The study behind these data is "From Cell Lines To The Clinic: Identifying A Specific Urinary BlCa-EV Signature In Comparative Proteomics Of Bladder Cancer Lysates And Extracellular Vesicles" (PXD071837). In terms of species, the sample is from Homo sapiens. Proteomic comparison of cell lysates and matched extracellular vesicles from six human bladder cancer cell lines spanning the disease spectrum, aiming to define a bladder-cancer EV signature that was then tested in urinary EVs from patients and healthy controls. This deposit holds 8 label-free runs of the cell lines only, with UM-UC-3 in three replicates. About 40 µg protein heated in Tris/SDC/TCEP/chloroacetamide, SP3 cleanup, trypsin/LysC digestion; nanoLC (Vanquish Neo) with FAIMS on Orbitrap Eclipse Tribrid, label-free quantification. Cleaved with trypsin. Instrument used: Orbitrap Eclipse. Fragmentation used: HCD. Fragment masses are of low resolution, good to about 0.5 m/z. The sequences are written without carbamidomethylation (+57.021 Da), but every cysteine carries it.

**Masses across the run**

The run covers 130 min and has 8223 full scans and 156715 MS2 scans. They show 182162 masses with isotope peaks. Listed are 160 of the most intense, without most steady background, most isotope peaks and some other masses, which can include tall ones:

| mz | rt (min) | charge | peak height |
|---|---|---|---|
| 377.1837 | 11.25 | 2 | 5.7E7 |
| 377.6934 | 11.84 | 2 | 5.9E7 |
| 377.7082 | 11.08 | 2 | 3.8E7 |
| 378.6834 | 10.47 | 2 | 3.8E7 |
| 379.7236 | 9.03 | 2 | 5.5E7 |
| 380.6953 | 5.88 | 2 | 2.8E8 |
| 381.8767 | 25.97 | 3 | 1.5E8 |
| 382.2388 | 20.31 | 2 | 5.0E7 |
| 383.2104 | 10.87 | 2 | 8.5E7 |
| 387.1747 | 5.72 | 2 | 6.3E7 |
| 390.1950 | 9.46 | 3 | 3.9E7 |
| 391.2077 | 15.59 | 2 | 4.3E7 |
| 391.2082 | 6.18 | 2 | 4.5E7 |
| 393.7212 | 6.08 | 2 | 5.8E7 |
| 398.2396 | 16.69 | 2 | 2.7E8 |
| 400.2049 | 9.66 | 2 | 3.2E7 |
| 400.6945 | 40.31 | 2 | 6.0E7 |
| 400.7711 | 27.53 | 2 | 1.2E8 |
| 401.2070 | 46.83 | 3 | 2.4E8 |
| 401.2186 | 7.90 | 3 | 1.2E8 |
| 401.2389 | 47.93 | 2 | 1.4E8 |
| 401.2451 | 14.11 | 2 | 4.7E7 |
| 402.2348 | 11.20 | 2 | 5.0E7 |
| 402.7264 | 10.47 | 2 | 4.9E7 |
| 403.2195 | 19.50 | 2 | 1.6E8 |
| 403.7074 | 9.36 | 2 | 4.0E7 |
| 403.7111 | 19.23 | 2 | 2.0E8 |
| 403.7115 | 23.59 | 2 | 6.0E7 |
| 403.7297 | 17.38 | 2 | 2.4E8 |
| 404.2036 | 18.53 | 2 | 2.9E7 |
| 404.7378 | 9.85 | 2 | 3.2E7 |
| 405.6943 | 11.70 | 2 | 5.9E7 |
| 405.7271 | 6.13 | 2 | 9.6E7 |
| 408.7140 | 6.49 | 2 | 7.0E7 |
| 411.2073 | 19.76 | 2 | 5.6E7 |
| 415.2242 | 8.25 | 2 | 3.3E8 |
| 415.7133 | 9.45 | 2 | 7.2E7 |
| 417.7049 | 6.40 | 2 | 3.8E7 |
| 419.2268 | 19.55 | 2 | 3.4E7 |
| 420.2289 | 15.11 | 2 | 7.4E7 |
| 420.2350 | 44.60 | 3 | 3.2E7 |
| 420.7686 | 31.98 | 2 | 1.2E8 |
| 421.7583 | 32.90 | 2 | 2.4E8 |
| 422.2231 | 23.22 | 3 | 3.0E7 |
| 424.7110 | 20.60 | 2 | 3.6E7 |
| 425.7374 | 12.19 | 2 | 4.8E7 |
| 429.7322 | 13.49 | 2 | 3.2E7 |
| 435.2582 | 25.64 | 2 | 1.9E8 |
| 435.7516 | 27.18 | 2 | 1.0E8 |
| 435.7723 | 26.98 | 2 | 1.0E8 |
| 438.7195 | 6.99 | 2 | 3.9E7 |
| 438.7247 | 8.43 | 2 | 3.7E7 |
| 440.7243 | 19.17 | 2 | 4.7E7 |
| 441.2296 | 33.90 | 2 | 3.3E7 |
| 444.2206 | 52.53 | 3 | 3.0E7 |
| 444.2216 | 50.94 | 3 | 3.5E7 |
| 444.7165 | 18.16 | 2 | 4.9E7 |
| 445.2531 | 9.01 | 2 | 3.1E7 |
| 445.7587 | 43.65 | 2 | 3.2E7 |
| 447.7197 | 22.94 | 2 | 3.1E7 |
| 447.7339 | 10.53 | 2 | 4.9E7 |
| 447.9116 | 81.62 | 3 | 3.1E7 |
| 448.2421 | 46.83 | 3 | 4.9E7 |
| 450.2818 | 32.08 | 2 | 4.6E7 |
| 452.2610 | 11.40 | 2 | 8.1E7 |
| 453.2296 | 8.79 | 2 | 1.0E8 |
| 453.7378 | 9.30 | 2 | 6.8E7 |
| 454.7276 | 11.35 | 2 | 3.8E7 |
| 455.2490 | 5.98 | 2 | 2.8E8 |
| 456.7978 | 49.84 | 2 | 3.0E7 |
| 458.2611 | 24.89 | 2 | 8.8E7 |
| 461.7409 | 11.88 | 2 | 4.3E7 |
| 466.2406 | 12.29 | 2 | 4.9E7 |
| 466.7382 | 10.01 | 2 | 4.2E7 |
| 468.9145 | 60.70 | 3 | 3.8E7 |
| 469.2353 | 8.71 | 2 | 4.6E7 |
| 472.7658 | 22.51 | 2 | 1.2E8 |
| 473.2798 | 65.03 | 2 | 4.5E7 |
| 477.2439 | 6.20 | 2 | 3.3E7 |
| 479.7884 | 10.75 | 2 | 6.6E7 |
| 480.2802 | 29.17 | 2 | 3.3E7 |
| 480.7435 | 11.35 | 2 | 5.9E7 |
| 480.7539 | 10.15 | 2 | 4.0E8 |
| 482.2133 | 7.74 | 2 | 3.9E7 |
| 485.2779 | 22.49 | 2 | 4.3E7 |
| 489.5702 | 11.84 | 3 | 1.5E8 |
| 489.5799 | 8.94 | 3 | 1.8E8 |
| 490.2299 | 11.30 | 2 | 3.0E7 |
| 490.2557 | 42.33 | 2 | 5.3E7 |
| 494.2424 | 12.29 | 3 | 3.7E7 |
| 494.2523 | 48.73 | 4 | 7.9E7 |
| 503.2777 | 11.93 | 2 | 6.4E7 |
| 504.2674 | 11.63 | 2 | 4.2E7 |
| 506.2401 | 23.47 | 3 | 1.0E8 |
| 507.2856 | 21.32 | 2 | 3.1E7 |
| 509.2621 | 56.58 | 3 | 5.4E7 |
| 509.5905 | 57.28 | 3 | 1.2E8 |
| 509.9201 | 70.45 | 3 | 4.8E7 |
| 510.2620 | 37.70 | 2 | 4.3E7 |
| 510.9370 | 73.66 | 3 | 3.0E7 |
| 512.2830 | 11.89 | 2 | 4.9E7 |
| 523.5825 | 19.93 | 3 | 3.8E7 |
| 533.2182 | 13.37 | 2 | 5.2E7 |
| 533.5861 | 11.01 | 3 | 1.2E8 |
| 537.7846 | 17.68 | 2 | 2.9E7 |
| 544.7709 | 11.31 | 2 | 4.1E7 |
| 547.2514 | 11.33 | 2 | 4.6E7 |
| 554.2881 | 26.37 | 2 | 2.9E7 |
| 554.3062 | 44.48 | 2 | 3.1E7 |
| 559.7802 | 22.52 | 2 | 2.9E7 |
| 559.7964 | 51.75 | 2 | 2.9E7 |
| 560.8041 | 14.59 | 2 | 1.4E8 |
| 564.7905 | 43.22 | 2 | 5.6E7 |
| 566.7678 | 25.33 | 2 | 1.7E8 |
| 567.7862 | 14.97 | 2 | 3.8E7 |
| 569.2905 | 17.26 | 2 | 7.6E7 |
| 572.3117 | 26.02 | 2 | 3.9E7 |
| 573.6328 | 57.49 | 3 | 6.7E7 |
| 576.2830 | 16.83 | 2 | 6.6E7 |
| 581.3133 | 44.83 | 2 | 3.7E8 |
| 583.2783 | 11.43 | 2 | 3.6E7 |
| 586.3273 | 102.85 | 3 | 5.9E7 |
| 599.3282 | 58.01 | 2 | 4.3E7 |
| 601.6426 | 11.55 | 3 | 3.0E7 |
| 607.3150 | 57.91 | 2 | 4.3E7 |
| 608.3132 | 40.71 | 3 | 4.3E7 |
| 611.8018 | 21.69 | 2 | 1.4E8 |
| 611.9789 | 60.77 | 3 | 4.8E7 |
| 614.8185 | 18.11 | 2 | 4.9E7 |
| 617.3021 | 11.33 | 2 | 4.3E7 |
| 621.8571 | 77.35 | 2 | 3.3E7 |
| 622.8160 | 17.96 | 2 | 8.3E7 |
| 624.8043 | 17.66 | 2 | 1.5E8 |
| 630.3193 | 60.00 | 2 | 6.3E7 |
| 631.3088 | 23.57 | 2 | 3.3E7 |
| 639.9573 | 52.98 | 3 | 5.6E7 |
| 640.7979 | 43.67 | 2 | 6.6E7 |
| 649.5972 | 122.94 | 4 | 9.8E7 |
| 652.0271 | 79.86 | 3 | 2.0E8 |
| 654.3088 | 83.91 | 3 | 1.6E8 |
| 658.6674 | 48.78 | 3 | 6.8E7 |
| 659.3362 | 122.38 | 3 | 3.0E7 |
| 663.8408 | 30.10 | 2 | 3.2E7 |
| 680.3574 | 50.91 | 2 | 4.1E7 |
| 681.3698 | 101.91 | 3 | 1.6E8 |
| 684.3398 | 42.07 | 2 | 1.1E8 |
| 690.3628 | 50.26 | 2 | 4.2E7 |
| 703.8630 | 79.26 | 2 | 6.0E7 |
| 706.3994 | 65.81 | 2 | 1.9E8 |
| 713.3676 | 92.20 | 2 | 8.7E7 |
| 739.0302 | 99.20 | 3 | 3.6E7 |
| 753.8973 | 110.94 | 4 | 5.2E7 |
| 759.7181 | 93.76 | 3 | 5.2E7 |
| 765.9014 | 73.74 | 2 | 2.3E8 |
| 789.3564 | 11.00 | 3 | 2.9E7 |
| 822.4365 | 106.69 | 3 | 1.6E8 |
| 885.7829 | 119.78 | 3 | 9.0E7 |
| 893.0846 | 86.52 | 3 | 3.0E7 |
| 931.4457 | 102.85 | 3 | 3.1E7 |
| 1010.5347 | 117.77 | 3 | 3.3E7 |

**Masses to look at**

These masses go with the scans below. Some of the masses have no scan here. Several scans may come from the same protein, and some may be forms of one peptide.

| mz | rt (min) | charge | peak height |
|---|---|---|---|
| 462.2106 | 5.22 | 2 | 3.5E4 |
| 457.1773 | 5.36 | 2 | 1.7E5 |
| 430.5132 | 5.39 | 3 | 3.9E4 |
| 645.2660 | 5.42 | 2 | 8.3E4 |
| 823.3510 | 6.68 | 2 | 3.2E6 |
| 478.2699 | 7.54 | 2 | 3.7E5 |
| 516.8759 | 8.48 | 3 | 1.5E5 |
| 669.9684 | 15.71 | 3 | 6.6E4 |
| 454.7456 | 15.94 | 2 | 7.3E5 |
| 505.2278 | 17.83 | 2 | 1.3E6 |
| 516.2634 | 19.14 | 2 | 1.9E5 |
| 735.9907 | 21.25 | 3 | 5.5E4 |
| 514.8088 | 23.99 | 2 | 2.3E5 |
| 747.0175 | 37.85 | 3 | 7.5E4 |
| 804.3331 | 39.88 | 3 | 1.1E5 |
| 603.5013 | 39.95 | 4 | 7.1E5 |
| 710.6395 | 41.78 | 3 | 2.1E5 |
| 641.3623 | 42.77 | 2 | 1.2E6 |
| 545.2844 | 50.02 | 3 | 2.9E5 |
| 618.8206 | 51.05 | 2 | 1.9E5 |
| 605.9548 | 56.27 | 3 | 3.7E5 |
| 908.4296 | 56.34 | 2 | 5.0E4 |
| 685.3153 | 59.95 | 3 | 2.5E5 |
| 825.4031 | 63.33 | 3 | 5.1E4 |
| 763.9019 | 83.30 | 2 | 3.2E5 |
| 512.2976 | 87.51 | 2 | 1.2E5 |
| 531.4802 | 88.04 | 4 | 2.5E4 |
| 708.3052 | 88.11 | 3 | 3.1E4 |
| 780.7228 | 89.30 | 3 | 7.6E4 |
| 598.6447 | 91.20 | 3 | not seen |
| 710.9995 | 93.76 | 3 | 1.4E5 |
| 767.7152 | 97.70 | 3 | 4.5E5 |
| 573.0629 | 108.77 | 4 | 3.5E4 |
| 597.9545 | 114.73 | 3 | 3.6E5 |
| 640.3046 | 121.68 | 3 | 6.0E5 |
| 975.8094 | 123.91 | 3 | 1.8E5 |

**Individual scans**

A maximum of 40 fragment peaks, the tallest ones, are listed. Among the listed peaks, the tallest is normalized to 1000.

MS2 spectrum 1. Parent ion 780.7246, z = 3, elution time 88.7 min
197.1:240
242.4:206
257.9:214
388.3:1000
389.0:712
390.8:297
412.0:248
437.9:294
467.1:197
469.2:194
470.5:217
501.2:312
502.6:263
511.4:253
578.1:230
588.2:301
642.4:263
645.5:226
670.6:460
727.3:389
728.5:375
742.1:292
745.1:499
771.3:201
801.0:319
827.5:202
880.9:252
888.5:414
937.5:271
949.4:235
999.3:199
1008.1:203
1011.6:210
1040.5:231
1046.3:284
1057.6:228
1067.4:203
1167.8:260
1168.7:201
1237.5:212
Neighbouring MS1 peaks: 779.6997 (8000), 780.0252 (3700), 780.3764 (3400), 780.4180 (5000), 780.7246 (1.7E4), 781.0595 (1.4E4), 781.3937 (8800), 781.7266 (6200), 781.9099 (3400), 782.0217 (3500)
Putative peptide: ADSDVADDVPVAQETVQVIPGSK (prob. 90%)
Source protein: Oxysterol-binding protein-related protein 2 (OSBPL2, Q9H1P3)
Ions assigned: 388.3 y(4), 389.0 b(4), 888.5 b(9), 727.3 y(14)^2, 501.2 y(5), 642.4 b(13)^2, 1057.6 y(10), 827.5 y(8), 771.3 b(8)-H2O

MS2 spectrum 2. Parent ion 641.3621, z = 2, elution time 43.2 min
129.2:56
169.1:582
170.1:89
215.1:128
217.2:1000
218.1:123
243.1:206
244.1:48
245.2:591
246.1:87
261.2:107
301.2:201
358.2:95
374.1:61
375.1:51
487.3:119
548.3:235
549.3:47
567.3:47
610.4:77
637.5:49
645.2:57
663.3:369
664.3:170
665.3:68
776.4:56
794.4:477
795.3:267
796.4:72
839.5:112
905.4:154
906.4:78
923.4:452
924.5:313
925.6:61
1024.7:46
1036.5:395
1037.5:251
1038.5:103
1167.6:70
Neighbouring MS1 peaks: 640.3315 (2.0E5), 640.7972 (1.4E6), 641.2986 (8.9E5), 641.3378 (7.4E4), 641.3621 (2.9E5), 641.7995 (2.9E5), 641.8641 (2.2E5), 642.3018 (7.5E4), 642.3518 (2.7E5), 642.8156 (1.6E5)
Putative peptide: EDINSHVIKVK (prob. 99%)
Source protein: Coiled-coil domain-containing protein 186 (CCDC186, Q7Z3E2)
Ions assigned: 217.2 a(2), 245.2 b(2), 1036.5 b(9), 924.5 y(8), 487.3 y(4), 358.2 b(3), 246.1 y(2), 925.6 y(8) M+1, 374.1 y(3), 129.2 y(1)-H2O

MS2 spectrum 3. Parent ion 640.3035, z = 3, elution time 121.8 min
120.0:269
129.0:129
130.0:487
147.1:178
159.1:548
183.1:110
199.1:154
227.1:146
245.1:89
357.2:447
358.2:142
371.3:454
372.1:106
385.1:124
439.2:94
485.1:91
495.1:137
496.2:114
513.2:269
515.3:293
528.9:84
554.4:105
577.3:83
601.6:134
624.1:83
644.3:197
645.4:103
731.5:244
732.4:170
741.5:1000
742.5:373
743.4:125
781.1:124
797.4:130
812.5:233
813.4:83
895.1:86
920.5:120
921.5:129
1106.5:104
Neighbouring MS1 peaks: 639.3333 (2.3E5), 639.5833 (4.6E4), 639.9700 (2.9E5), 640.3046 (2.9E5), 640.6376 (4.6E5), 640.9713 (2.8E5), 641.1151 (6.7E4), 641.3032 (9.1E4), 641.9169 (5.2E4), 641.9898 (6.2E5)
Putative peptide: unidentified

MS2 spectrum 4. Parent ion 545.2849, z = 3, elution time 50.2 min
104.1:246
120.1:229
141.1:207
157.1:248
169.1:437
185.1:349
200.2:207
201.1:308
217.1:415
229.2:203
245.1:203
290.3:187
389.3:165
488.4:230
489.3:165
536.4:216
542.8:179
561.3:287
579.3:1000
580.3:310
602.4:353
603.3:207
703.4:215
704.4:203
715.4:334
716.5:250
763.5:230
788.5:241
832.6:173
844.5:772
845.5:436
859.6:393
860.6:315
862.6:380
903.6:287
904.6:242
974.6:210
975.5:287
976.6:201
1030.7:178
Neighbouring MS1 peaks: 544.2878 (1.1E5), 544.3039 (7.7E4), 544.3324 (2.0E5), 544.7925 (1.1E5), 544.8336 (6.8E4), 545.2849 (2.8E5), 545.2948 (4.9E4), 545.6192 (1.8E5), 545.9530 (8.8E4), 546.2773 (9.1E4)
Putative peptide: GSMEQAPAVALPPTHK (prob. 90%)
Source protein: RelA-associated inhibitor (PPP1R13L, Q8WUF5)
Ions assigned: 579.3 y(5), 862.6 y(8), 580.3 y(5) M+1, 561.3 y(5)-H2O, 104.1 M immonium, 763.5 y(7), 290.3 y(5)^2, 1030.7 y(10)

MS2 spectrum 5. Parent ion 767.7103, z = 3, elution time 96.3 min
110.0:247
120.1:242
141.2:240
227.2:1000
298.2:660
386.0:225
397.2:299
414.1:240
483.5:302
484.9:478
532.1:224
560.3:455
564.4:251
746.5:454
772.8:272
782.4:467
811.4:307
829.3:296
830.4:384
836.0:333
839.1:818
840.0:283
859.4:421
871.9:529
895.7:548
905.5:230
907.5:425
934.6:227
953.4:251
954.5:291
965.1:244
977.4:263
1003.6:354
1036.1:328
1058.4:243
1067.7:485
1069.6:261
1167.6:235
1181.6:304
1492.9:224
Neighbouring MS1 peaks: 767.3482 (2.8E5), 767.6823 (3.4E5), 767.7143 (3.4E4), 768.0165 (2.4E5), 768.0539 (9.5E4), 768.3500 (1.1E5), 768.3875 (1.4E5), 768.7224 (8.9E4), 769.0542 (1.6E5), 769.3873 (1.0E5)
Putative peptide: APEVNLN[Deamidated]APDVDVHGPDWNLK (prob. 35%) or APEVN[Deamidated]LNAPDVDVHGPDWNLK (prob. 20%)
Source protein: Neuroblast differentiation-associated protein AHNAK (AHNAK, Q09666), if the peptide is right
Ions assigned for the leading candidate: 839.1 y(15)^2, 298.2 b(3), 895.7 y(16)^2, 871.9 b(17)^2, 782.4 y(14)^2, 560.3 y(4), 746.5 y(13)^2, 907.5 b(9), 397.2 b(4), 829.3 y(7), 772.8 y(14)-H2O^2 or y(6), 953.4 y(17)^2, 110.0 H immonium, 1058.4 y(19)-H2O^2 or y(19)-NH3^2, 141.2 a(2)

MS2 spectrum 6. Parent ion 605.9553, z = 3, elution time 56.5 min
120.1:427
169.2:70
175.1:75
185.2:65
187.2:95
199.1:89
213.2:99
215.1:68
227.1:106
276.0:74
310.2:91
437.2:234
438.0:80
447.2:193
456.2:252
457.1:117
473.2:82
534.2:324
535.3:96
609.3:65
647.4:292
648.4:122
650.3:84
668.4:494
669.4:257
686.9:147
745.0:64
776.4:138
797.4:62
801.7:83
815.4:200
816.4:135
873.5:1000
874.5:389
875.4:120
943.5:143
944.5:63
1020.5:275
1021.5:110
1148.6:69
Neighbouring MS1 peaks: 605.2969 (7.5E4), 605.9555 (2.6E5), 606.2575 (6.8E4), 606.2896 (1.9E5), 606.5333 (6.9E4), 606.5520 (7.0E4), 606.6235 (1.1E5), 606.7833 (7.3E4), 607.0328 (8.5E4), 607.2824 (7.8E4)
Putative peptide: PVGSDPDFQPELSGAGSR (prob. 99%)
Source protein: Thioredoxin-like protein 1 (TXNL1, O43396)
Ions assigned: 873.5 y(9), 668.4 b(7), 120.1 F immonium, 874.5 y(9) M+1, 534.2 y(6), 647.4 y(7), 669.4 b(7) M+1, 456.2 b(5), 437.2 y(9)^2, 815.4 b(8), 447.2 y(5), 943.5 b(9), 776.4 y(8), 816.4 b(8) M+1, 648.4 y(7) M+1, 650.3 b(7)-H2O, 175.1 y(1), 169.2 a(2), 1148.6 y(11), 215.1 y(5)-H2O^2, 944.5 b(9) M+1, 797.4 b(8)-H2O

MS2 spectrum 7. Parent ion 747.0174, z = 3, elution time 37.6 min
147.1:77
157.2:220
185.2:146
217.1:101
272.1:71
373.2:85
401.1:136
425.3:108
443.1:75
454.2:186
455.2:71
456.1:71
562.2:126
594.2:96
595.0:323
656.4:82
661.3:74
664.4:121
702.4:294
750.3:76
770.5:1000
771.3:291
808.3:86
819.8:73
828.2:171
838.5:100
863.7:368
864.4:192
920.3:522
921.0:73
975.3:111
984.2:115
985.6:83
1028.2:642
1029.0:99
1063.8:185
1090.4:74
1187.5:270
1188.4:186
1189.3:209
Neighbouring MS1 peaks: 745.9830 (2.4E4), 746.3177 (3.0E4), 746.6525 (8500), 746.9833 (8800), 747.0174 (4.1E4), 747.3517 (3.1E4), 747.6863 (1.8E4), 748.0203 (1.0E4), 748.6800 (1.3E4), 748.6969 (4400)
Putative peptide: LASELADPDQPREDPAEEEK (prob. 99%)
Source protein: Sodium-dependent phosphate transporter 2 (SLC20A2, Q08357)
Ions assigned: 770.5 y(13)^2, 1028.2 y(18)^2, 920.3 y(16)^2, 863.7 y(15)^2, 702.4 y(6), 157.2 a(2), 1063.8 y(19)^2, 828.2 y(14)^2, 185.2 b(2), 401.1 b(4), 664.4 y(11)^2, 373.2 a(4), 147.1 y(1), 272.1 b(3)

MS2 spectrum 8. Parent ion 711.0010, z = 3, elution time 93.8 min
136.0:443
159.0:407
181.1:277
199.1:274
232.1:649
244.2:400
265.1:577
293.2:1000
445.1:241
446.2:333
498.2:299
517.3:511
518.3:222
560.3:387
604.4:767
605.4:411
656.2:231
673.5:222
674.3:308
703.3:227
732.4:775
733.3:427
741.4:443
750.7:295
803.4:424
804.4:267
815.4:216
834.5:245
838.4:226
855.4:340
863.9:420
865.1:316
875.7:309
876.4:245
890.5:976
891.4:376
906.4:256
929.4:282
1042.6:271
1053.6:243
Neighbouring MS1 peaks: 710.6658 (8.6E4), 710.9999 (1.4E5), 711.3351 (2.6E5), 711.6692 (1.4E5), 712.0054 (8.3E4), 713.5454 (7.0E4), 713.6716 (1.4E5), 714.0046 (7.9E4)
Putative peptide: CIAVGESDGSIWNPDGIDPK at M+1 (prob. 45%) or SGQGAFGNMCRGGRMFAPTK at M+1 (prob. 5%)
Source protein: Glutamate dehydrogenase 1, mitochondrial (GLUD1, P00367) (or a close relative), if the peptide is right
Ions assigned for the leading candidate: 265.1 y(5)^2, 741.4 y(7), 159.0 W immonium, 244.2 y(2), 855.4 y(8), 750.7 y(14)^2, 929.4 y(18)^2, 838.4 y(8)-NH3, 815.4 y(15)^2

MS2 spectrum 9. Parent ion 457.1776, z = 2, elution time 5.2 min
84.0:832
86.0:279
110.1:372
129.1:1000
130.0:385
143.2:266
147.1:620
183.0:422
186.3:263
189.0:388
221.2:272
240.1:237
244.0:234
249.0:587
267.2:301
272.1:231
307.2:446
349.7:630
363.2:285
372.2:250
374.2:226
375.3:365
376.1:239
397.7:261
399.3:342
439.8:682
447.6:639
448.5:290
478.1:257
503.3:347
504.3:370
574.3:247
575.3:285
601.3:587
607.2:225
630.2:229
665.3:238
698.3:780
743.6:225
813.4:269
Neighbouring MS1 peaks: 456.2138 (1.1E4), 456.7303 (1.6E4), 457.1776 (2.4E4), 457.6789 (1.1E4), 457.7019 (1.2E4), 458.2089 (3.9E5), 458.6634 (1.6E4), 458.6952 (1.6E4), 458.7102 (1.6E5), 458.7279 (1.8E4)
Putative peptide: [Gln->pyro-Glu]-QHNDECK (prob. 98%)
Source protein: Flap endonuclease 1 (FEN1, P39748)
Ions assigned: 129.1 y(1)-H2O, 84.0 a(1), 147.1 y(1), 249.0 b(2), 307.2 y(2), 110.1 H immonium, 363.2 b(3), 221.2 a(2), 478.1 b(4), 665.3 y(5), 607.2 b(5)

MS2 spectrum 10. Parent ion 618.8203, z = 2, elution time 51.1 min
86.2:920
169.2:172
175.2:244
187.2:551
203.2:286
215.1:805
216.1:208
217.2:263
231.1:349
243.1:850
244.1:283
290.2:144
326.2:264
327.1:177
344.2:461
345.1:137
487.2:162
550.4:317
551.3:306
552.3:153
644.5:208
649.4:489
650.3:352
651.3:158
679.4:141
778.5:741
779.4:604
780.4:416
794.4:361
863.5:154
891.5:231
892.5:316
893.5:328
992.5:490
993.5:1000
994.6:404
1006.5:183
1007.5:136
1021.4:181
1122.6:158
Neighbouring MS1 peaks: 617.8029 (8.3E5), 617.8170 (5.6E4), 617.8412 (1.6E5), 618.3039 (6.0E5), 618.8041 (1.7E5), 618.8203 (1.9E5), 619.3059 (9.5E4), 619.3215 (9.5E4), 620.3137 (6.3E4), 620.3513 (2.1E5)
Putative peptide: SRFGGTSTPQAK (prob. 50%) or LDDLKM[Oxidation]TVER at M+1 (prob. 20%)
Source protein: Probable E3 ubiquitin-protein ligase MARCHF10 (MARCHF10, Q8NA82), if the peptide is right
Ions assigned for the leading candidate: 993.5 y(10), 994.6 y(10) M+1, 794.4 b(8), 891.5 b(9), 487.2 b(5)-H2O, 863.5 a(9)

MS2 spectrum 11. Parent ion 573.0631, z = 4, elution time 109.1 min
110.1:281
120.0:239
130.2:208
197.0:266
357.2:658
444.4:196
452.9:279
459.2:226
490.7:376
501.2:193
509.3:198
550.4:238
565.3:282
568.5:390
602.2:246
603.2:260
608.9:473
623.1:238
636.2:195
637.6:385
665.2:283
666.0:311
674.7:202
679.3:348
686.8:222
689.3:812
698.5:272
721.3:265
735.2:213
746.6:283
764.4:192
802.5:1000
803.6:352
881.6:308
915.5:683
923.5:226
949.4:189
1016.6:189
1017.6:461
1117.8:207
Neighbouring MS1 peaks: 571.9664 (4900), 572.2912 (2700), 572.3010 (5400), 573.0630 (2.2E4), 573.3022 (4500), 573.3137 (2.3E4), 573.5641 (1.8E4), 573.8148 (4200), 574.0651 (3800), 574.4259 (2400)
Putative peptide: PVETHSLQMLHTILSTGSPLK (prob. 99%)
Source protein: Acetoacetyl-CoA synthetase (AACS, Q86V21)
Ions assigned: 802.5 y(8), 689.3 y(7), 915.5 y(9), 357.2 y(3), 637.6 b(11)^2, 803.6 y(8) M+1, 679.3 b(12)-H2O^2 or b(12)-NH3^2, 110.1 H immonium, 698.5 y(19)^3, 197.0 b(2), 602.2 y(6), 459.2 b(12)^3, 923.5 b(17)^2, 444.4 y(4), 501.2 y(5), 764.4 b(7), 1016.6 y(10)

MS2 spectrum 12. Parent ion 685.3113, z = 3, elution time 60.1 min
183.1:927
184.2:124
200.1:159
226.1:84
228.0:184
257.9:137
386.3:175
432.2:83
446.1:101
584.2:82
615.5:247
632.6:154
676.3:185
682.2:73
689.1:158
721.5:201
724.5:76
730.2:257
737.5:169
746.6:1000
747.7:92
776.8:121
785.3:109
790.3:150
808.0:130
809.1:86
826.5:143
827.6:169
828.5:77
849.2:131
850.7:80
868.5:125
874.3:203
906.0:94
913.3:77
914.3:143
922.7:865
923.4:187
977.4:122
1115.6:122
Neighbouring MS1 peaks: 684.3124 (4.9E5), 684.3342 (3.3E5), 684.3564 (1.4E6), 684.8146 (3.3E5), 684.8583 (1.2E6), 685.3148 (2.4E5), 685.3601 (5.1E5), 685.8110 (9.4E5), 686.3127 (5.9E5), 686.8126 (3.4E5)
Putative peptide: PIPCQPTHFWNDENGNK (prob. 99%)
Source protein: Acetoacetyl-CoA synthetase (AACS, Q86V21)
Ions assigned: 183.1 a(2), 922.7 y(15)^2, 730.2 y(12)^2, 615.5 y(15)^3, 874.3 y(14)^2, 676.3 y(6), 632.6 b(10)^2, 790.3 y(7), 432.2 y(4)

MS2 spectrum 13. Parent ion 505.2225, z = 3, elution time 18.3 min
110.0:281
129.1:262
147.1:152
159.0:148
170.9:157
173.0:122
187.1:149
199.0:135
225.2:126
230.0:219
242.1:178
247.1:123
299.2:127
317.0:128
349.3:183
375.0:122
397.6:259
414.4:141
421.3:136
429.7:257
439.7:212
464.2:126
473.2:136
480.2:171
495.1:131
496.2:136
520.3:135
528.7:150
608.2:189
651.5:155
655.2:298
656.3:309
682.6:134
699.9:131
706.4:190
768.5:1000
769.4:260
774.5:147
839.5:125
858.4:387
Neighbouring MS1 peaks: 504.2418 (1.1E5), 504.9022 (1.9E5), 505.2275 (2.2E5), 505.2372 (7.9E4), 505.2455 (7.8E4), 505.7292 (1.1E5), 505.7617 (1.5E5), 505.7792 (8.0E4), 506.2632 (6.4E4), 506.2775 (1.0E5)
Putative peptide: GASELPTPCHECR (prob. 90%)
Source protein: Diphthine methyltransferase (DPH7, Q9BTV6)
Ions assigned: 858.4 y(6), 656.3 b(7), 110.0 H immonium, 129.1 b(2), 429.7 y(6)^2, 480.2 y(7)^2, 528.7 y(8)^2, 464.2 y(3)

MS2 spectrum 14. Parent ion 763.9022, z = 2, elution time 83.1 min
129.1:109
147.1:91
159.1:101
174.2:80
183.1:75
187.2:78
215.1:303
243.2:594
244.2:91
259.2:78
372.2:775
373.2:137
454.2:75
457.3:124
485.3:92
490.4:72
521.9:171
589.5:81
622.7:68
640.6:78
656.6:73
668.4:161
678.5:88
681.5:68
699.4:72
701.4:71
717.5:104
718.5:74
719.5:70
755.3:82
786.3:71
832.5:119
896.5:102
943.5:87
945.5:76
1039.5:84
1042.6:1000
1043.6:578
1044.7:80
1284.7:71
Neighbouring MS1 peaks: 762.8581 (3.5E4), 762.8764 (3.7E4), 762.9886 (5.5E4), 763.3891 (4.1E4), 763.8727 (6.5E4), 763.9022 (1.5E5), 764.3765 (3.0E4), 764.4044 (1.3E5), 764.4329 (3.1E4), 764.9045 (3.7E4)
Putative peptide: IEEIPLDQVDIDK (prob. 99%)
Source protein: Ubiquitin carboxyl-terminal hydrolase 7 (USP7, Q93009)
Ions assigned: 1042.6 y(9), 372.2 b(3), 243.2 b(2), 1043.6 y(9) M+1, 215.1 a(2), 521.9 y(9)^2, 373.2 b(3) M+1, 457.3 a(4), 832.5 y(7), 129.1 y(1)-H2O, 717.5 y(6), 485.3 b(4), 147.1 y(1), 589.5 y(5), 945.5 y(8), 490.4 y(4), 699.4 y(6)-H2O, 1284.7 y(11)

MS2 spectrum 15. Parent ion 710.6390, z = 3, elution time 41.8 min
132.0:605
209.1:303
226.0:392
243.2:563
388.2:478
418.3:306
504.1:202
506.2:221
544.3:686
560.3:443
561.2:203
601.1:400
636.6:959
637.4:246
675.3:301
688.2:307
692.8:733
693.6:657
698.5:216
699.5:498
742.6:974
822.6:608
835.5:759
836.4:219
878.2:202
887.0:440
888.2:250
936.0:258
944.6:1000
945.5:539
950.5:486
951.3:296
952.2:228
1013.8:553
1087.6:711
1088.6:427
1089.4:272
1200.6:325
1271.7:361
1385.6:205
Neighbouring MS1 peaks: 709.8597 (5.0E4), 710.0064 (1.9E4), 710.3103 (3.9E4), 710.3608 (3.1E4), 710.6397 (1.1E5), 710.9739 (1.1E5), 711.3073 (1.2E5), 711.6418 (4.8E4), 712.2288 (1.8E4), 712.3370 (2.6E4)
Putative peptide: NQDECVIALHDCN[Deamidated]GDVNR (prob. 95%)
Source protein: Ubiquitin-associated protein 2-like (UBAP2L, Q14157)
Ions assigned: 944.6 y(16)^2, 742.6 y(13)^2, 636.6 y(11)^2, 835.5 y(7), 692.8 y(12)^2, 1087.6 y(9), 544.3 y(9)^2, 822.6 y(14)^2, 243.2 b(2), 950.5 y(8), 388.2 y(3), 560.3 y(5), 887.0 y(15)^2, 1088.6 y(9) M+1, 601.1 y(10)^2, 1271.7 y(11), 1200.6 y(10), 418.3 y(7)^2, 675.3 y(6), 836.4 y(7) M+1, 561.2 y(5) M+1, 878.2 y(15)-H2O^2

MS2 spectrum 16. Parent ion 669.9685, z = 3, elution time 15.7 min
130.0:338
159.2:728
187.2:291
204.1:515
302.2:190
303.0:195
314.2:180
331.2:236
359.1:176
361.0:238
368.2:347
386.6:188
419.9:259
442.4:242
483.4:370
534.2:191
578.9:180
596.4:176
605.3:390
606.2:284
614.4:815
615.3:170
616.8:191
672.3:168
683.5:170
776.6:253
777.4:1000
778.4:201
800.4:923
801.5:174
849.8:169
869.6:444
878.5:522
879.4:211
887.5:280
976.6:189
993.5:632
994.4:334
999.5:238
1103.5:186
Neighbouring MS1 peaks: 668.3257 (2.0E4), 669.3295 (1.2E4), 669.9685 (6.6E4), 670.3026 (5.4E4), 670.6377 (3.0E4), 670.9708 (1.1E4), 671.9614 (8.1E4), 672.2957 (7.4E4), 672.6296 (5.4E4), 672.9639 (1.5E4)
Putative peptide: KTEPSAWSQDTGDANTN[Deamidated]GK (prob. 98%)
Source protein: Protein LYRIC (MTDH, Q86UE4)
Ions assigned: 777.4 y(8), 800.4 b(7), 614.4 b(6), 159.2 W immonium, 993.5 y(10), 878.5 y(9), 204.1 y(2), 605.3 y(6), 994.4 y(10) M+1, 187.2 y(2)-NH3, 887.5 b(8), 361.0 y(7)^2, 331.2 a(3), 879.4 y(9) M+1, 778.4 y(8) M+1, 534.2 y(5), 616.8 b(11)^2, 302.2 y(3)-NH3, 1103.5 y(11)-H2O, 359.1 b(3), 801.5 b(7) M+1, 615.3 b(6) M+1

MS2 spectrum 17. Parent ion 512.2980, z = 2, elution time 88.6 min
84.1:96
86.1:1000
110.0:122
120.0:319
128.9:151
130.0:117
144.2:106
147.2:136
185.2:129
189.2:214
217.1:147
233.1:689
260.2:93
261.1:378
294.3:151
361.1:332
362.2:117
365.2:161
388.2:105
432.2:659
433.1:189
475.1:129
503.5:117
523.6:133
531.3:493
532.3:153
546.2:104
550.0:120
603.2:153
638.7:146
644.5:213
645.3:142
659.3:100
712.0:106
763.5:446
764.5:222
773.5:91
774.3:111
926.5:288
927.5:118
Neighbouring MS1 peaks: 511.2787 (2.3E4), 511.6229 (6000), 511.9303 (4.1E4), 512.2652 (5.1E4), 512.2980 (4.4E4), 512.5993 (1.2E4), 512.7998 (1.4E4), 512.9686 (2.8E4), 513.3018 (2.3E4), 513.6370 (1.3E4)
Putative peptide: PYTLALAFK (prob. 99%)
Source protein: 5-formyltetrahydrofolate cyclo-ligase (MTHFS, P49914)
Ions assigned: 86.1 L/I immonium, 233.1 a(2), 763.5 y(7), 261.1 b(2), 120.0 F immonium, 926.5 y(8), 764.5 y(7) M+1, 365.2 y(3), 294.3 y(2), 128.9 y(1)-H2O, 147.2 y(1), 475.1 b(4), 927.5 y(8) M+1, 503.5 p-H2O^2, 546.2 b(5), 659.3 b(6)

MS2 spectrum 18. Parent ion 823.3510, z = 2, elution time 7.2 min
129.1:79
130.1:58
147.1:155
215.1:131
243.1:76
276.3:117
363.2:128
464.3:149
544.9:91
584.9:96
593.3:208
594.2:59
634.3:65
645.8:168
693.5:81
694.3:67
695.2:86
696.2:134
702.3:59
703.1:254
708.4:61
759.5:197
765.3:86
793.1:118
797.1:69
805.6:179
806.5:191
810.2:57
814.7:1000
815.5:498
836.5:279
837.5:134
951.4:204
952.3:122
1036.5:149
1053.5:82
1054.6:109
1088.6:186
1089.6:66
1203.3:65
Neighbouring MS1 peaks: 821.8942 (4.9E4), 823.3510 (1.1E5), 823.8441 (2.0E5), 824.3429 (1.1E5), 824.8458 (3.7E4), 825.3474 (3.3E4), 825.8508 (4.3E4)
Putative peptide: ELNSNHDGADETSEK (prob. 99%)
Source protein: Isoform 2 of Protein SET (SET, Q01105-2)
Ions assigned: 814.7 p-H2O^2, 836.5 y(8), 593.3 y(5), 951.4 y(9), 1088.6 y(10), 147.1 y(1), 464.3 y(4), 1036.5 b(10)-NH3, 837.5 y(8) M+1, 215.1 a(2), 363.2 y(3), 952.3 y(9) M+1, 276.3 y(2), 544.9 y(10)^2, 695.2 b(6), 1053.5 b(10), 693.5 y(13)-H2O^2, 129.1 y(1)-H2O, 243.1 b(2), 1089.6 y(10) M+1, 708.4 y(6), 594.2 y(5) M+1, 702.3 y(13)^2, 810.2 b(7)

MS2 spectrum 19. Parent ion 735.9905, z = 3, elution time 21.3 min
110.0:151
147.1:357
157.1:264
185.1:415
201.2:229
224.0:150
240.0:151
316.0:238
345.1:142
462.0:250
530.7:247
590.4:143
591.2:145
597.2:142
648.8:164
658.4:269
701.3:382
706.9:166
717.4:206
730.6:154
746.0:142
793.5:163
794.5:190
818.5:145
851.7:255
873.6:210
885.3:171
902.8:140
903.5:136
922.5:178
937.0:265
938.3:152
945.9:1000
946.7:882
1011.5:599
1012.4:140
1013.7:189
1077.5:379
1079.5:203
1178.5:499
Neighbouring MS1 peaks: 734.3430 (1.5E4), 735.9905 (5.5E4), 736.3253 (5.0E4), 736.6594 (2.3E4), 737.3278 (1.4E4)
Putative peptide: SPMSTNSSVHTGSDVEQDAEK (prob. 99%)
Source protein: MYND-type zinc finger-containing chromatin reader ZMYND8 (ZMYND8, Q9ULU4)
Ions assigned: 945.9 y(18)^2, 1011.5 y(19)^2, 1178.5 y(11), 185.1 b(2), 701.3 y(6)-H2O or y(20)-H2O^3, 1077.5 y(10), 147.1 y(1), 658.4 y(12)^2, 937.0 y(18)-H2O^2, 157.1 a(2), 851.7 y(16)^2, 462.0 y(4), 316.0 b(3), 110.0 H immonium, 818.5 y(7), 902.8 y(17)^2

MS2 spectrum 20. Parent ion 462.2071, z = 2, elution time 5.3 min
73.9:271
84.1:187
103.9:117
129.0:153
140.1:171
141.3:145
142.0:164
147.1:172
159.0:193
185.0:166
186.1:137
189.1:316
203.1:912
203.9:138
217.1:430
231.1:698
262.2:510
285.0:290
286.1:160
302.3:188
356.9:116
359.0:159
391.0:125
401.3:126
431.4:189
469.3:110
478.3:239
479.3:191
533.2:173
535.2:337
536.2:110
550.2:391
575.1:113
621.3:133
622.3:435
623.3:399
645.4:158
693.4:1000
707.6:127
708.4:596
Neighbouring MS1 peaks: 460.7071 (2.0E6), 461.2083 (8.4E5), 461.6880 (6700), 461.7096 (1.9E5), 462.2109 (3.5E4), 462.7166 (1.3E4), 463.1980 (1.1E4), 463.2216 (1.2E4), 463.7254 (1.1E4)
Putative peptide: TEASGSESR (prob. 99%)
Source protein: Serine/threonine-protein phosphatase 6 regulatory subunit 2 (PPP6R2, O75170)
Ions assigned: 693.4 y(7), 203.1 a(2), 231.1 b(2), 262.2 y(2), 622.3 y(6), 535.2 y(5), 478.3 y(4), 302.3 b(3), 533.2 b(6), 536.2 y(5) M+1

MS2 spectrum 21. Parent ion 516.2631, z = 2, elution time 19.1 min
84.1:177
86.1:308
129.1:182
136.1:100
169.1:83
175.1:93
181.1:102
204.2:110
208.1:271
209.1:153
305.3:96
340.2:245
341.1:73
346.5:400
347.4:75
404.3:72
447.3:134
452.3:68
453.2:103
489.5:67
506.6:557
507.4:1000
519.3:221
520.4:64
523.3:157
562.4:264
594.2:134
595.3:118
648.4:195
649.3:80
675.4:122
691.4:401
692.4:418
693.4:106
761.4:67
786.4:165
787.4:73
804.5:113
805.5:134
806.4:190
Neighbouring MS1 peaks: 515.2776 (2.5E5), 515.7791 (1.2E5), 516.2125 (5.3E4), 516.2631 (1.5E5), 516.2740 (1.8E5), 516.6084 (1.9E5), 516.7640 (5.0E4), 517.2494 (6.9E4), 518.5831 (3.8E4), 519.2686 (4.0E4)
Putative peptide: QPMLDAATGK (prob. 99%)
Source protein: Negative elongation factor E (NELFE, P18615)
Ions assigned: 507.4 p-H2O^2, 86.1 L/I immonium, 208.1 b(2)-H2O, 562.4 y(6), 340.2 b(3)-NH3, 806.4 y(8), 129.1 y(1)-H2O, 447.3 y(5), 675.4 y(7), 204.2 y(2), 453.2 b(4)-NH3, 305.3 y(3)

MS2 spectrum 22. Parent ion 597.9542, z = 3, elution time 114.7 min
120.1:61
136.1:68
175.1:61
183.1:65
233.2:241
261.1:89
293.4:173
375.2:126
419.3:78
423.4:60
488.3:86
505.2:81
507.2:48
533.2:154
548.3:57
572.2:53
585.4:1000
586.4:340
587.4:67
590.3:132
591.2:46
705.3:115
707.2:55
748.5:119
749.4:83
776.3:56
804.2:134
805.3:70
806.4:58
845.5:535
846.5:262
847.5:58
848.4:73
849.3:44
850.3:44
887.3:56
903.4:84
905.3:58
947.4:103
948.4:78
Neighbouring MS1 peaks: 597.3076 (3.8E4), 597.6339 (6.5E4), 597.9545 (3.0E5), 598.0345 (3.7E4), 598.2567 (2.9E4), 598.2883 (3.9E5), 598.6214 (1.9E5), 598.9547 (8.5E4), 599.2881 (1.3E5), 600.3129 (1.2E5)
Putative peptide: RNAASSEEAKAEETGGGK (prob. 90%)
Source protein: Homeobox protein cut-like 1 (CUX1, P39880)
Ions assigned: 845.5 b(8), 846.5 b(8) M+1, 748.5 y(8), 947.4 y(10), 261.1 y(3), 419.3 y(5), 948.4 y(10) M+1, 136.1 b(2)^2, 423.4 b(8)^2, 548.3 y(6)

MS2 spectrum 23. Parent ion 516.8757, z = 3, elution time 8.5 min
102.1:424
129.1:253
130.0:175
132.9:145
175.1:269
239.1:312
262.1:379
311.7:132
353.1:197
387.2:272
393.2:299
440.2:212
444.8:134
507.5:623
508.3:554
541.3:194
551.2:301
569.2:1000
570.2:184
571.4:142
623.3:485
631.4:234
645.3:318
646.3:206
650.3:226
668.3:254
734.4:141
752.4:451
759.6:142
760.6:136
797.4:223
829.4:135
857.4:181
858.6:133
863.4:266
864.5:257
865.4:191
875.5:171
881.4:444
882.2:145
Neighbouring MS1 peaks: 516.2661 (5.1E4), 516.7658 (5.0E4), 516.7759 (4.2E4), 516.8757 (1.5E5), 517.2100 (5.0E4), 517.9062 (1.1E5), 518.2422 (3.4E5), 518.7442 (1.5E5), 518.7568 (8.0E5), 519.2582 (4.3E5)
Putative peptide: THNSEVEEDDMDK (prob. 99%)
Source protein: Protein jagged-1 (JAG1, P78504)
Ions assigned: 569.2 b(5), 508.3 y(4), 623.3 y(5), 752.4 y(6), 881.4 y(7), 262.1 y(2), 239.1 b(2), 551.2 b(5)-H2O, 393.2 y(3), 668.3 b(6), 129.1 y(1)-H2O, 650.3 b(6)-H2O, 797.4 b(7), 440.2 b(4), 353.1 b(3), 541.3 a(5), 570.2 b(5) M+1, 882.2 y(7) M+1

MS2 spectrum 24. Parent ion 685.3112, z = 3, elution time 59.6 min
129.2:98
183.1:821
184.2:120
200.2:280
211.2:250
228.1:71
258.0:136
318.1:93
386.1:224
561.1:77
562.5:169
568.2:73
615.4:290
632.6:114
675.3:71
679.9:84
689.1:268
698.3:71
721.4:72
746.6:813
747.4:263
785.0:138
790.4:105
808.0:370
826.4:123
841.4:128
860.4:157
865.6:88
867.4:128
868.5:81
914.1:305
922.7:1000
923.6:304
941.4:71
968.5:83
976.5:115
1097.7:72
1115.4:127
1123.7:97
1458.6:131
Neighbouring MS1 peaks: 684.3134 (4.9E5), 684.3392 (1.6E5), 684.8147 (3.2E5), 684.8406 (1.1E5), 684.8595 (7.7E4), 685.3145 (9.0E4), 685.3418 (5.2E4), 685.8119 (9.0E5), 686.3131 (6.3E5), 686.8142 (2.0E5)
Same precursor as scan 12. Shared peaks include scan 12's b(10)^2, y(7), y(15)^2 and y(15)^3.
Putative peptide: PIPCQPTHFWNDENGNK (prob. 90%)
Source protein: Acetoacetyl-CoA synthetase (AACS, Q86V21)
Ions assigned: 922.7 y(15)^2, 183.1 a(2), 615.4 y(15)^3, 211.2 b(2), 562.5 y(9)^2, 785.0 y(13)-H2O^2, 1458.6 y(12), 976.5 y(8), 632.6 b(10)^2, 790.4 y(7), 129.2 y(1)-H2O, 1123.7 y(9), 318.1 y(3), 561.1 y(5), 568.2 a(5), 675.3 b(6)-H2O

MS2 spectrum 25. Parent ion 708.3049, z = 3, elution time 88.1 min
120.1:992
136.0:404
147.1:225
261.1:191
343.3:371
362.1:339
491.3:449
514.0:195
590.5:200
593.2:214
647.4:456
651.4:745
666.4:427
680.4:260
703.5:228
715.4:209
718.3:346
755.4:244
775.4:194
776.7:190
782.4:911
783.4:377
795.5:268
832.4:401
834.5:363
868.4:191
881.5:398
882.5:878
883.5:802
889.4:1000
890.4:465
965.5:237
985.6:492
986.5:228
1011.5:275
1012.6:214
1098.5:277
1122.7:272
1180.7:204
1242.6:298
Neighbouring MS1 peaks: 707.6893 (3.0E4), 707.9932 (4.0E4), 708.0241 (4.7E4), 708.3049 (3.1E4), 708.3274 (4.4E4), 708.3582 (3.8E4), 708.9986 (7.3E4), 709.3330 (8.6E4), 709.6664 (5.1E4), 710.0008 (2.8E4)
Putative peptide: TLFHPVSNSCM[Oxidation]DCNPAEK (prob. 90%)
Source protein: Polypeptide N-acetylgalactosaminyltransferase-like 6 (GALNTL6, Q49A17)
Ions assigned: 120.1 F immonium, 782.4 b(7), 881.5 y(15)^2, 718.3 y(6), 362.1 b(3), 1011.5 y(17)^2, 755.4 y(13)-H2O^2, 965.5 b(9)-H2O, 703.5 b(12)^2, 147.1 y(1), 868.4 a(8)

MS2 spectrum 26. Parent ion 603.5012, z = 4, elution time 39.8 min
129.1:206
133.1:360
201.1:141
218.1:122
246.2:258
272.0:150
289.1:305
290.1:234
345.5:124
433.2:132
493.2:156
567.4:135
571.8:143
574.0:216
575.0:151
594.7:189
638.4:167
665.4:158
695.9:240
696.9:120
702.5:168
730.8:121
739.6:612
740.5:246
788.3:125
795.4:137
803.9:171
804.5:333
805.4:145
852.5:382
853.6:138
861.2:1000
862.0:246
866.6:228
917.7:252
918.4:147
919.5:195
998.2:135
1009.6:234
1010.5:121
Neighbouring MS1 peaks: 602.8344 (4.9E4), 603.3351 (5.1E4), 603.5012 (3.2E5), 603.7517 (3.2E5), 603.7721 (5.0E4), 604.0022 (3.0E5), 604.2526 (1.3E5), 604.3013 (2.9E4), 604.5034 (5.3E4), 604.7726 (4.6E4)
Putative peptide: AGCECLNESDEHGFDNCLRK (prob. 99%)
Source protein: Thioredoxin-like protein 1 (TXNL1, O43396)
Ions assigned: 861.2 y(14)^2, 739.6 y(12)^2, 289.1 b(3), 917.7 y(15)^2, 695.9 y(11)^2, 1009.6 y(8), 574.0 y(9)^2, 129.1 b(2), 803.9 y(13)^2 or b(14)^2, 638.4 y(10)^2, 665.4 y(16)^3, 918.4 b(16)^2, 788.3 b(7)-NH3 or y(6)-NH3, 1010.5 y(8) M+1

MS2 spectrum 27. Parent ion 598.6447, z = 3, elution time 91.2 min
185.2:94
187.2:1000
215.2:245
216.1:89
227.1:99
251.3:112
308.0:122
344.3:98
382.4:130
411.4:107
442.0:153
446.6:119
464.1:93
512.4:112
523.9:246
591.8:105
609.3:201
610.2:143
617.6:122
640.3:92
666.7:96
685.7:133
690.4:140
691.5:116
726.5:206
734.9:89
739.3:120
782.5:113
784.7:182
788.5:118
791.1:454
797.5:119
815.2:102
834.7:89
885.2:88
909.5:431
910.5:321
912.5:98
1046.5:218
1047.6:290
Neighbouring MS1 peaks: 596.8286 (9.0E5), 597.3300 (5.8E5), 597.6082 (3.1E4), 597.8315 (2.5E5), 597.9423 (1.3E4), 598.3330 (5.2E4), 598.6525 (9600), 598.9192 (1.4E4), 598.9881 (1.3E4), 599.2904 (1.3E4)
Putative peptide: TLEAYGIHGLFGASTTR (prob. 99%)
Source protein: NACHT, LRR and PYD domains-containing protein 1 (NLRP1, Q9C000)
Ions assigned: 187.2 a(2), 909.5 y(9), 910.5 y(9) M+1, 523.9 y(10)^2, 215.2 b(2), 1046.5 y(10), 609.3 y(12)^2, 690.4 y(13)^2, 739.3 y(7), 344.3 b(3), 464.1 y(4)

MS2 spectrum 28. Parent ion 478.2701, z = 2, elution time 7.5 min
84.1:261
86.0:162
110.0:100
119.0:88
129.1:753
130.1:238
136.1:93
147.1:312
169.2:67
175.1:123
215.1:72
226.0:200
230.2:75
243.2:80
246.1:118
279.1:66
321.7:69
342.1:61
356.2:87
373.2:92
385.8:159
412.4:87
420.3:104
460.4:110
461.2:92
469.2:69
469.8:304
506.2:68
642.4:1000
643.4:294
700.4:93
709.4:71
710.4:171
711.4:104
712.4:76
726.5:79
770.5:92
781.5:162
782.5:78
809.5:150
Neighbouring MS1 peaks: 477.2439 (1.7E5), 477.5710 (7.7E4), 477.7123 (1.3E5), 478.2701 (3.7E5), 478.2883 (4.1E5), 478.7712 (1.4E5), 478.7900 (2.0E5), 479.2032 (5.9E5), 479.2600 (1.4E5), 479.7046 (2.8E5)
Putative peptide: KGEAGLPGAR (prob. 75%) or ANKPGDVVR (prob. 10%)
Source protein: Collagen alpha-1(XXVIII) chain (COL28A1, Q2UY09), if the peptide is right
Ions assigned for the leading candidate: 710.4 b(8), 86.0 L/I immonium, 781.5 b(9), 385.8 y(8)^2, 809.5 y(9)-H2O, 175.1 y(1), 246.1 y(2), 711.4 b(8) M+1, 770.5 y(8), 782.5 b(9) M+1, 469.2 p-H2O^2, 169.2 b(2)-NH3

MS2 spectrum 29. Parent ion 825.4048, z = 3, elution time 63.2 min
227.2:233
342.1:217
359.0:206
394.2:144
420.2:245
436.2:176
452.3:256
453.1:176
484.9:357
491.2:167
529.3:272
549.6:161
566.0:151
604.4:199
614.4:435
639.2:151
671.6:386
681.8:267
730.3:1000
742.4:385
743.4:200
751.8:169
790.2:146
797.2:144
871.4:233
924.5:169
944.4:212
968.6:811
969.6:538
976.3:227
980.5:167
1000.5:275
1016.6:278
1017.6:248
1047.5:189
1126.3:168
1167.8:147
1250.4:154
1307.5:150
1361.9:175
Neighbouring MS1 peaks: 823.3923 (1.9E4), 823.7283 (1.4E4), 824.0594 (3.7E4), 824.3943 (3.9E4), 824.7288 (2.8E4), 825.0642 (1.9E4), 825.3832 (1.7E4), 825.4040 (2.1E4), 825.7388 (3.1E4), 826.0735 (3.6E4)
Putative peptide: MSGTSTPGPSLPPPGAAPEAGPSAPSR (prob. 90%)
Source protein: Triple functional domain protein (TRIO, O75962)
Ions assigned: 730.3 y(16)^2, 968.6 y(10), 969.6 y(10) M+1, 614.4 y(6), 671.6 y(7), 742.4 y(8), 484.9 y(10)^2, 1016.6 b(11), 681.8 y(15)^2, 452.3 b(10)^2, 871.4 y(9), 359.0 y(3) or b(4)-H2O, 743.4 y(8) M+1, 436.2 a(5) or y(9)^2, 1361.9 y(15), 1167.8 y(13)

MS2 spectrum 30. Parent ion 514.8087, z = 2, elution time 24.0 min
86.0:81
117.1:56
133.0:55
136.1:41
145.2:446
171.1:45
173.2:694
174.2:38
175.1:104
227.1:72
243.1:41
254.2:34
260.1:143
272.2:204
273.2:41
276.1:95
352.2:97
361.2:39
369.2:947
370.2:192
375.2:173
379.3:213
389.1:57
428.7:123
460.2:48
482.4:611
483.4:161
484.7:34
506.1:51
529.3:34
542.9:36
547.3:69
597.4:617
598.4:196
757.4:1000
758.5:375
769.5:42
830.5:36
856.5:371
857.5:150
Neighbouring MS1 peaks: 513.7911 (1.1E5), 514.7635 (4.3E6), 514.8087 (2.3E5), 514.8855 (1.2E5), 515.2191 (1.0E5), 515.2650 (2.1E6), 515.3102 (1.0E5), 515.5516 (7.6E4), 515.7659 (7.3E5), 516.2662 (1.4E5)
Putative peptide: DRPLTVSLK (prob. 90%)
Source protein: G kinase-anchoring protein 1 (GKAP1, Q5VSY0)
Ions assigned: 757.4 y(7), 369.2 b(3), 482.4 b(4), 758.5 y(7) M+1, 379.3 y(7)^2, 272.2 b(2), 370.2 b(3) M+1, 483.4 b(4) M+1, 260.1 y(2), 352.2 b(3)-NH3, 86.0 L/I immonium, 547.3 y(5), 769.5 b(7), 243.1 y(2)-NH3, 529.3 y(5)-H2O, 254.2 b(2)-H2O

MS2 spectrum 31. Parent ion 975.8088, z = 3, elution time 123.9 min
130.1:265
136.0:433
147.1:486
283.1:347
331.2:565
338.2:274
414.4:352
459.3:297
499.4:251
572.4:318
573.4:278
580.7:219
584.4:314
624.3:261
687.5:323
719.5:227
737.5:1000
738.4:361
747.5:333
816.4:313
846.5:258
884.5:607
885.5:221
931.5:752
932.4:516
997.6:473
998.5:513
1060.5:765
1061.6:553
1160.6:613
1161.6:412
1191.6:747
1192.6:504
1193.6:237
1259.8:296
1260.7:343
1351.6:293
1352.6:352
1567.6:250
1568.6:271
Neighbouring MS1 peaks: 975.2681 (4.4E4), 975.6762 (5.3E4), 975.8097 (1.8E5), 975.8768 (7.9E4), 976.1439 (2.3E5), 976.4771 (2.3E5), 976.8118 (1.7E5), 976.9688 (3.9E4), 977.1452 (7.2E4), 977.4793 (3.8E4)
Putative peptide: GPQMPLIFLYVVDTCMEDEDLQALK (prob. 99%)
Source protein: Protein transport protein Sec23A (SEC23A, Q15436)
Ions assigned: 737.5 b(7) or b(13)^2, 1060.5 y(9), 931.5 y(8), 1191.6 y(10), 1160.6 b(10), 884.5 b(8), 331.2 y(3), 1061.6 y(9) M+1, 932.4 y(8) M+1, 1192.6 y(10) M+1, 147.1 y(1), 997.6 b(9), 136.0 Y immonium, 1161.6 b(10) M+1, 283.1 b(3), 687.5 y(6), 572.4 y(5), 816.4 y(7), 459.3 y(4), 1259.8 b(11), 1351.6 y(11), 1568.6 y(13) M+1, 130.1 y(1)-NH3, 624.3 b(6), 499.4 b(9)^2, 1567.6 y(13), 719.5 b(7)-H2O, 885.5 b(8) M+1

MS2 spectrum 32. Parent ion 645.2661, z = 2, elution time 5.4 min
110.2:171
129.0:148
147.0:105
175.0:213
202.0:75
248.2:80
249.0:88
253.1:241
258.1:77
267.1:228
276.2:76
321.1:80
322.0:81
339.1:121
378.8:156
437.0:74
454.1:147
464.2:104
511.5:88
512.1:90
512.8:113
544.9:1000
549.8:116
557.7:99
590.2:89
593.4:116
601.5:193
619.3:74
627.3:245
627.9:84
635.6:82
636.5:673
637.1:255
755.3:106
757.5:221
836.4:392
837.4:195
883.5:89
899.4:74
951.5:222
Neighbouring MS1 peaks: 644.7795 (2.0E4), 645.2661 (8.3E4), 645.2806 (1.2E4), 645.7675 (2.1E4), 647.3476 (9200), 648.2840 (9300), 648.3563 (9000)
Relative to scan 18, this peptide measures about 356.17 Da lighter. Recurring here: scan 18's y(1), y(2), y(4), y(5), y(8), y(9) and y(10)^2. Shifted by that mass: that scan's b(6) to 339.1 (b(3) here), b(7) to 454.1 (b(4) here).
Putative peptide: SNHDGADETSEK (prob. 99%)
Source protein: Isoform 2 of Protein SET (SET, Q01105-2)
Ions assigned: 544.9 y(10)^2, 636.5 p-H2O^2, 836.4 y(8), 951.5 y(9), 837.4 y(8) M+1, 110.2 H immonium, 129.0 y(1)-H2O, 454.1 b(4), 339.1 b(3), 593.4 y(5), 147.0 y(1), 464.2 y(4), 322.0 b(3)-NH3, 321.1 b(3)-H2O, 258.1 y(2)-H2O, 276.2 y(2), 202.0 b(2), 899.4 a(9), 437.0 b(4)-NH3

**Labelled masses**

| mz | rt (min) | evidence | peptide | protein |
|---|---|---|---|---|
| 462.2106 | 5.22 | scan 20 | TEASGSESR | PPP6R2 |
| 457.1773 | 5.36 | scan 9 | [Gln->pyro-Glu]-QHNDECK | FEN1 |
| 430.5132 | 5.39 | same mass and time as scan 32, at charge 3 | SNHDGADETSEK | SET |
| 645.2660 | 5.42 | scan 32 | SNHDGADETSEK | SET |
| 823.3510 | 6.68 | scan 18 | ELNSNHDGADETSEK | SET |
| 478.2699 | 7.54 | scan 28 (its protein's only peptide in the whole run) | KGEAGLPGAR (uncertain) | COL28A1, if the peptide is right (rests on one peptide) |
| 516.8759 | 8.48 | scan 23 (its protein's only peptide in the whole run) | THNSEVEEDDMDK | JAG1 (rests on one peptide) |
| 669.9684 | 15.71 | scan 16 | KTEPSAWSQDTGDANTN[Deamidated]GK | MTDH |
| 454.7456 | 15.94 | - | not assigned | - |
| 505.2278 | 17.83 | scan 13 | GASELPTPCHECR | DPH7 |
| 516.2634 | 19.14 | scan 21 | QPMLDAATGK | NELFE |
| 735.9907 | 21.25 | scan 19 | SPMSTNSSVHTGSDVEQDAEK | ZMYND8 |
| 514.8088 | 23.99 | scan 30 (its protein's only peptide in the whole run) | DRPLTVSLK | GKAP1 (rests on one peptide) |
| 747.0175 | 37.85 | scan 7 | LASELADPDQPREDPAEEEK | SLC20A2 |
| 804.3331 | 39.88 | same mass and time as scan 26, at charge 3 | AGCECLNESDEHGFDNCLRK | TXNL1 |
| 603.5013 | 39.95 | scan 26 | AGCECLNESDEHGFDNCLRK | TXNL1 |
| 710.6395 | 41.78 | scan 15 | NQDECVIALHDCN[Deamidated]GDVNR | UBAP2L |
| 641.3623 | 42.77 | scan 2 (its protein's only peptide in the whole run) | EDINSHVIKVK | CCDC186 (rests on one peptide) |
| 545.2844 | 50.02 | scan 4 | GSMEQAPAVALPPTHK | PPP1R13L |
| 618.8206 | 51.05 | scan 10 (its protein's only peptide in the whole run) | SRFGGTSTPQAK (uncertain) | MARCHF10, if the peptide is right (rests on one peptide) |
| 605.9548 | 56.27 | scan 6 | PVGSDPDFQPELSGAGSR | TXNL1 |
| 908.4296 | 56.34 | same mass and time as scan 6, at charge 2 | PVGSDPDFQPELSGAGSR | TXNL1 |
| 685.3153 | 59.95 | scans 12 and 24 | PIPCQPTHFWNDENGNK | AACS |
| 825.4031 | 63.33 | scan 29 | MSGTSTPGPSLPPPGAAPEAGPSAPSR | TRIO |
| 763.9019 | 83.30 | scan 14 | IEEIPLDQVDIDK | USP7 |
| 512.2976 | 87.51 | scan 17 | PYTLALAFK | MTHFS |
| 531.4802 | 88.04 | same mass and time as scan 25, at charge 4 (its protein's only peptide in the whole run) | TLFHPVSNSCM[Oxidation]DCNPAEK | GALNTL6 (rests on one peptide) |
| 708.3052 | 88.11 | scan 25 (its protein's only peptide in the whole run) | TLFHPVSNSCM[Oxidation]DCNPAEK | GALNTL6 (rests on one peptide) |
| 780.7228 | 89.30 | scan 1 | ADSDVADDVPVAQETVQVIPGSK | OSBPL2 |
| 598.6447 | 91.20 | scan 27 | TLEAYGIHGLFGASTTR | NLRP1 |
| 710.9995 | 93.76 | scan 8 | CIAVGESDGSIWNPDGIDPK at M+1 (only a guess) | GLUD1 (or a close relative), if the peptide is right |
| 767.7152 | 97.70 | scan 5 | APEVNLN[Deamidated]APDVDVHGPDWNLK (only a guess) | AHNAK, if the peptide is right |
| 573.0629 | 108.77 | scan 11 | PVETHSLQMLHTILSTGSPLK | AACS |
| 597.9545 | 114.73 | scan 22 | RNAASSEEAKAEETGGGK | CUX1 |
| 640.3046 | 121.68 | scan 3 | not assigned | - |
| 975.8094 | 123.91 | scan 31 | GPQMPLIFLYVVDTCMEDEDLQALK | SEC23A |

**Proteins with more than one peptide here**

- Scans 6 and 26: 2 peptides of Thioredoxin-like protein 1 (TXNL1, O43396). These scans cover residues 6-23 and 133-152 of its 289 residues.
- Scans 11, 12 and 24: 2 peptides of Acetoacetyl-CoA synthetase (AACS, Q86V21). These scans cover residues 395-415 and 490-506 of its 672 residues.
- Scans 18 and 32: 2 peptides of Isoform 2 of Protein SET (SET, Q01105-2). These scans cover residues 12-26 of its 277 residues.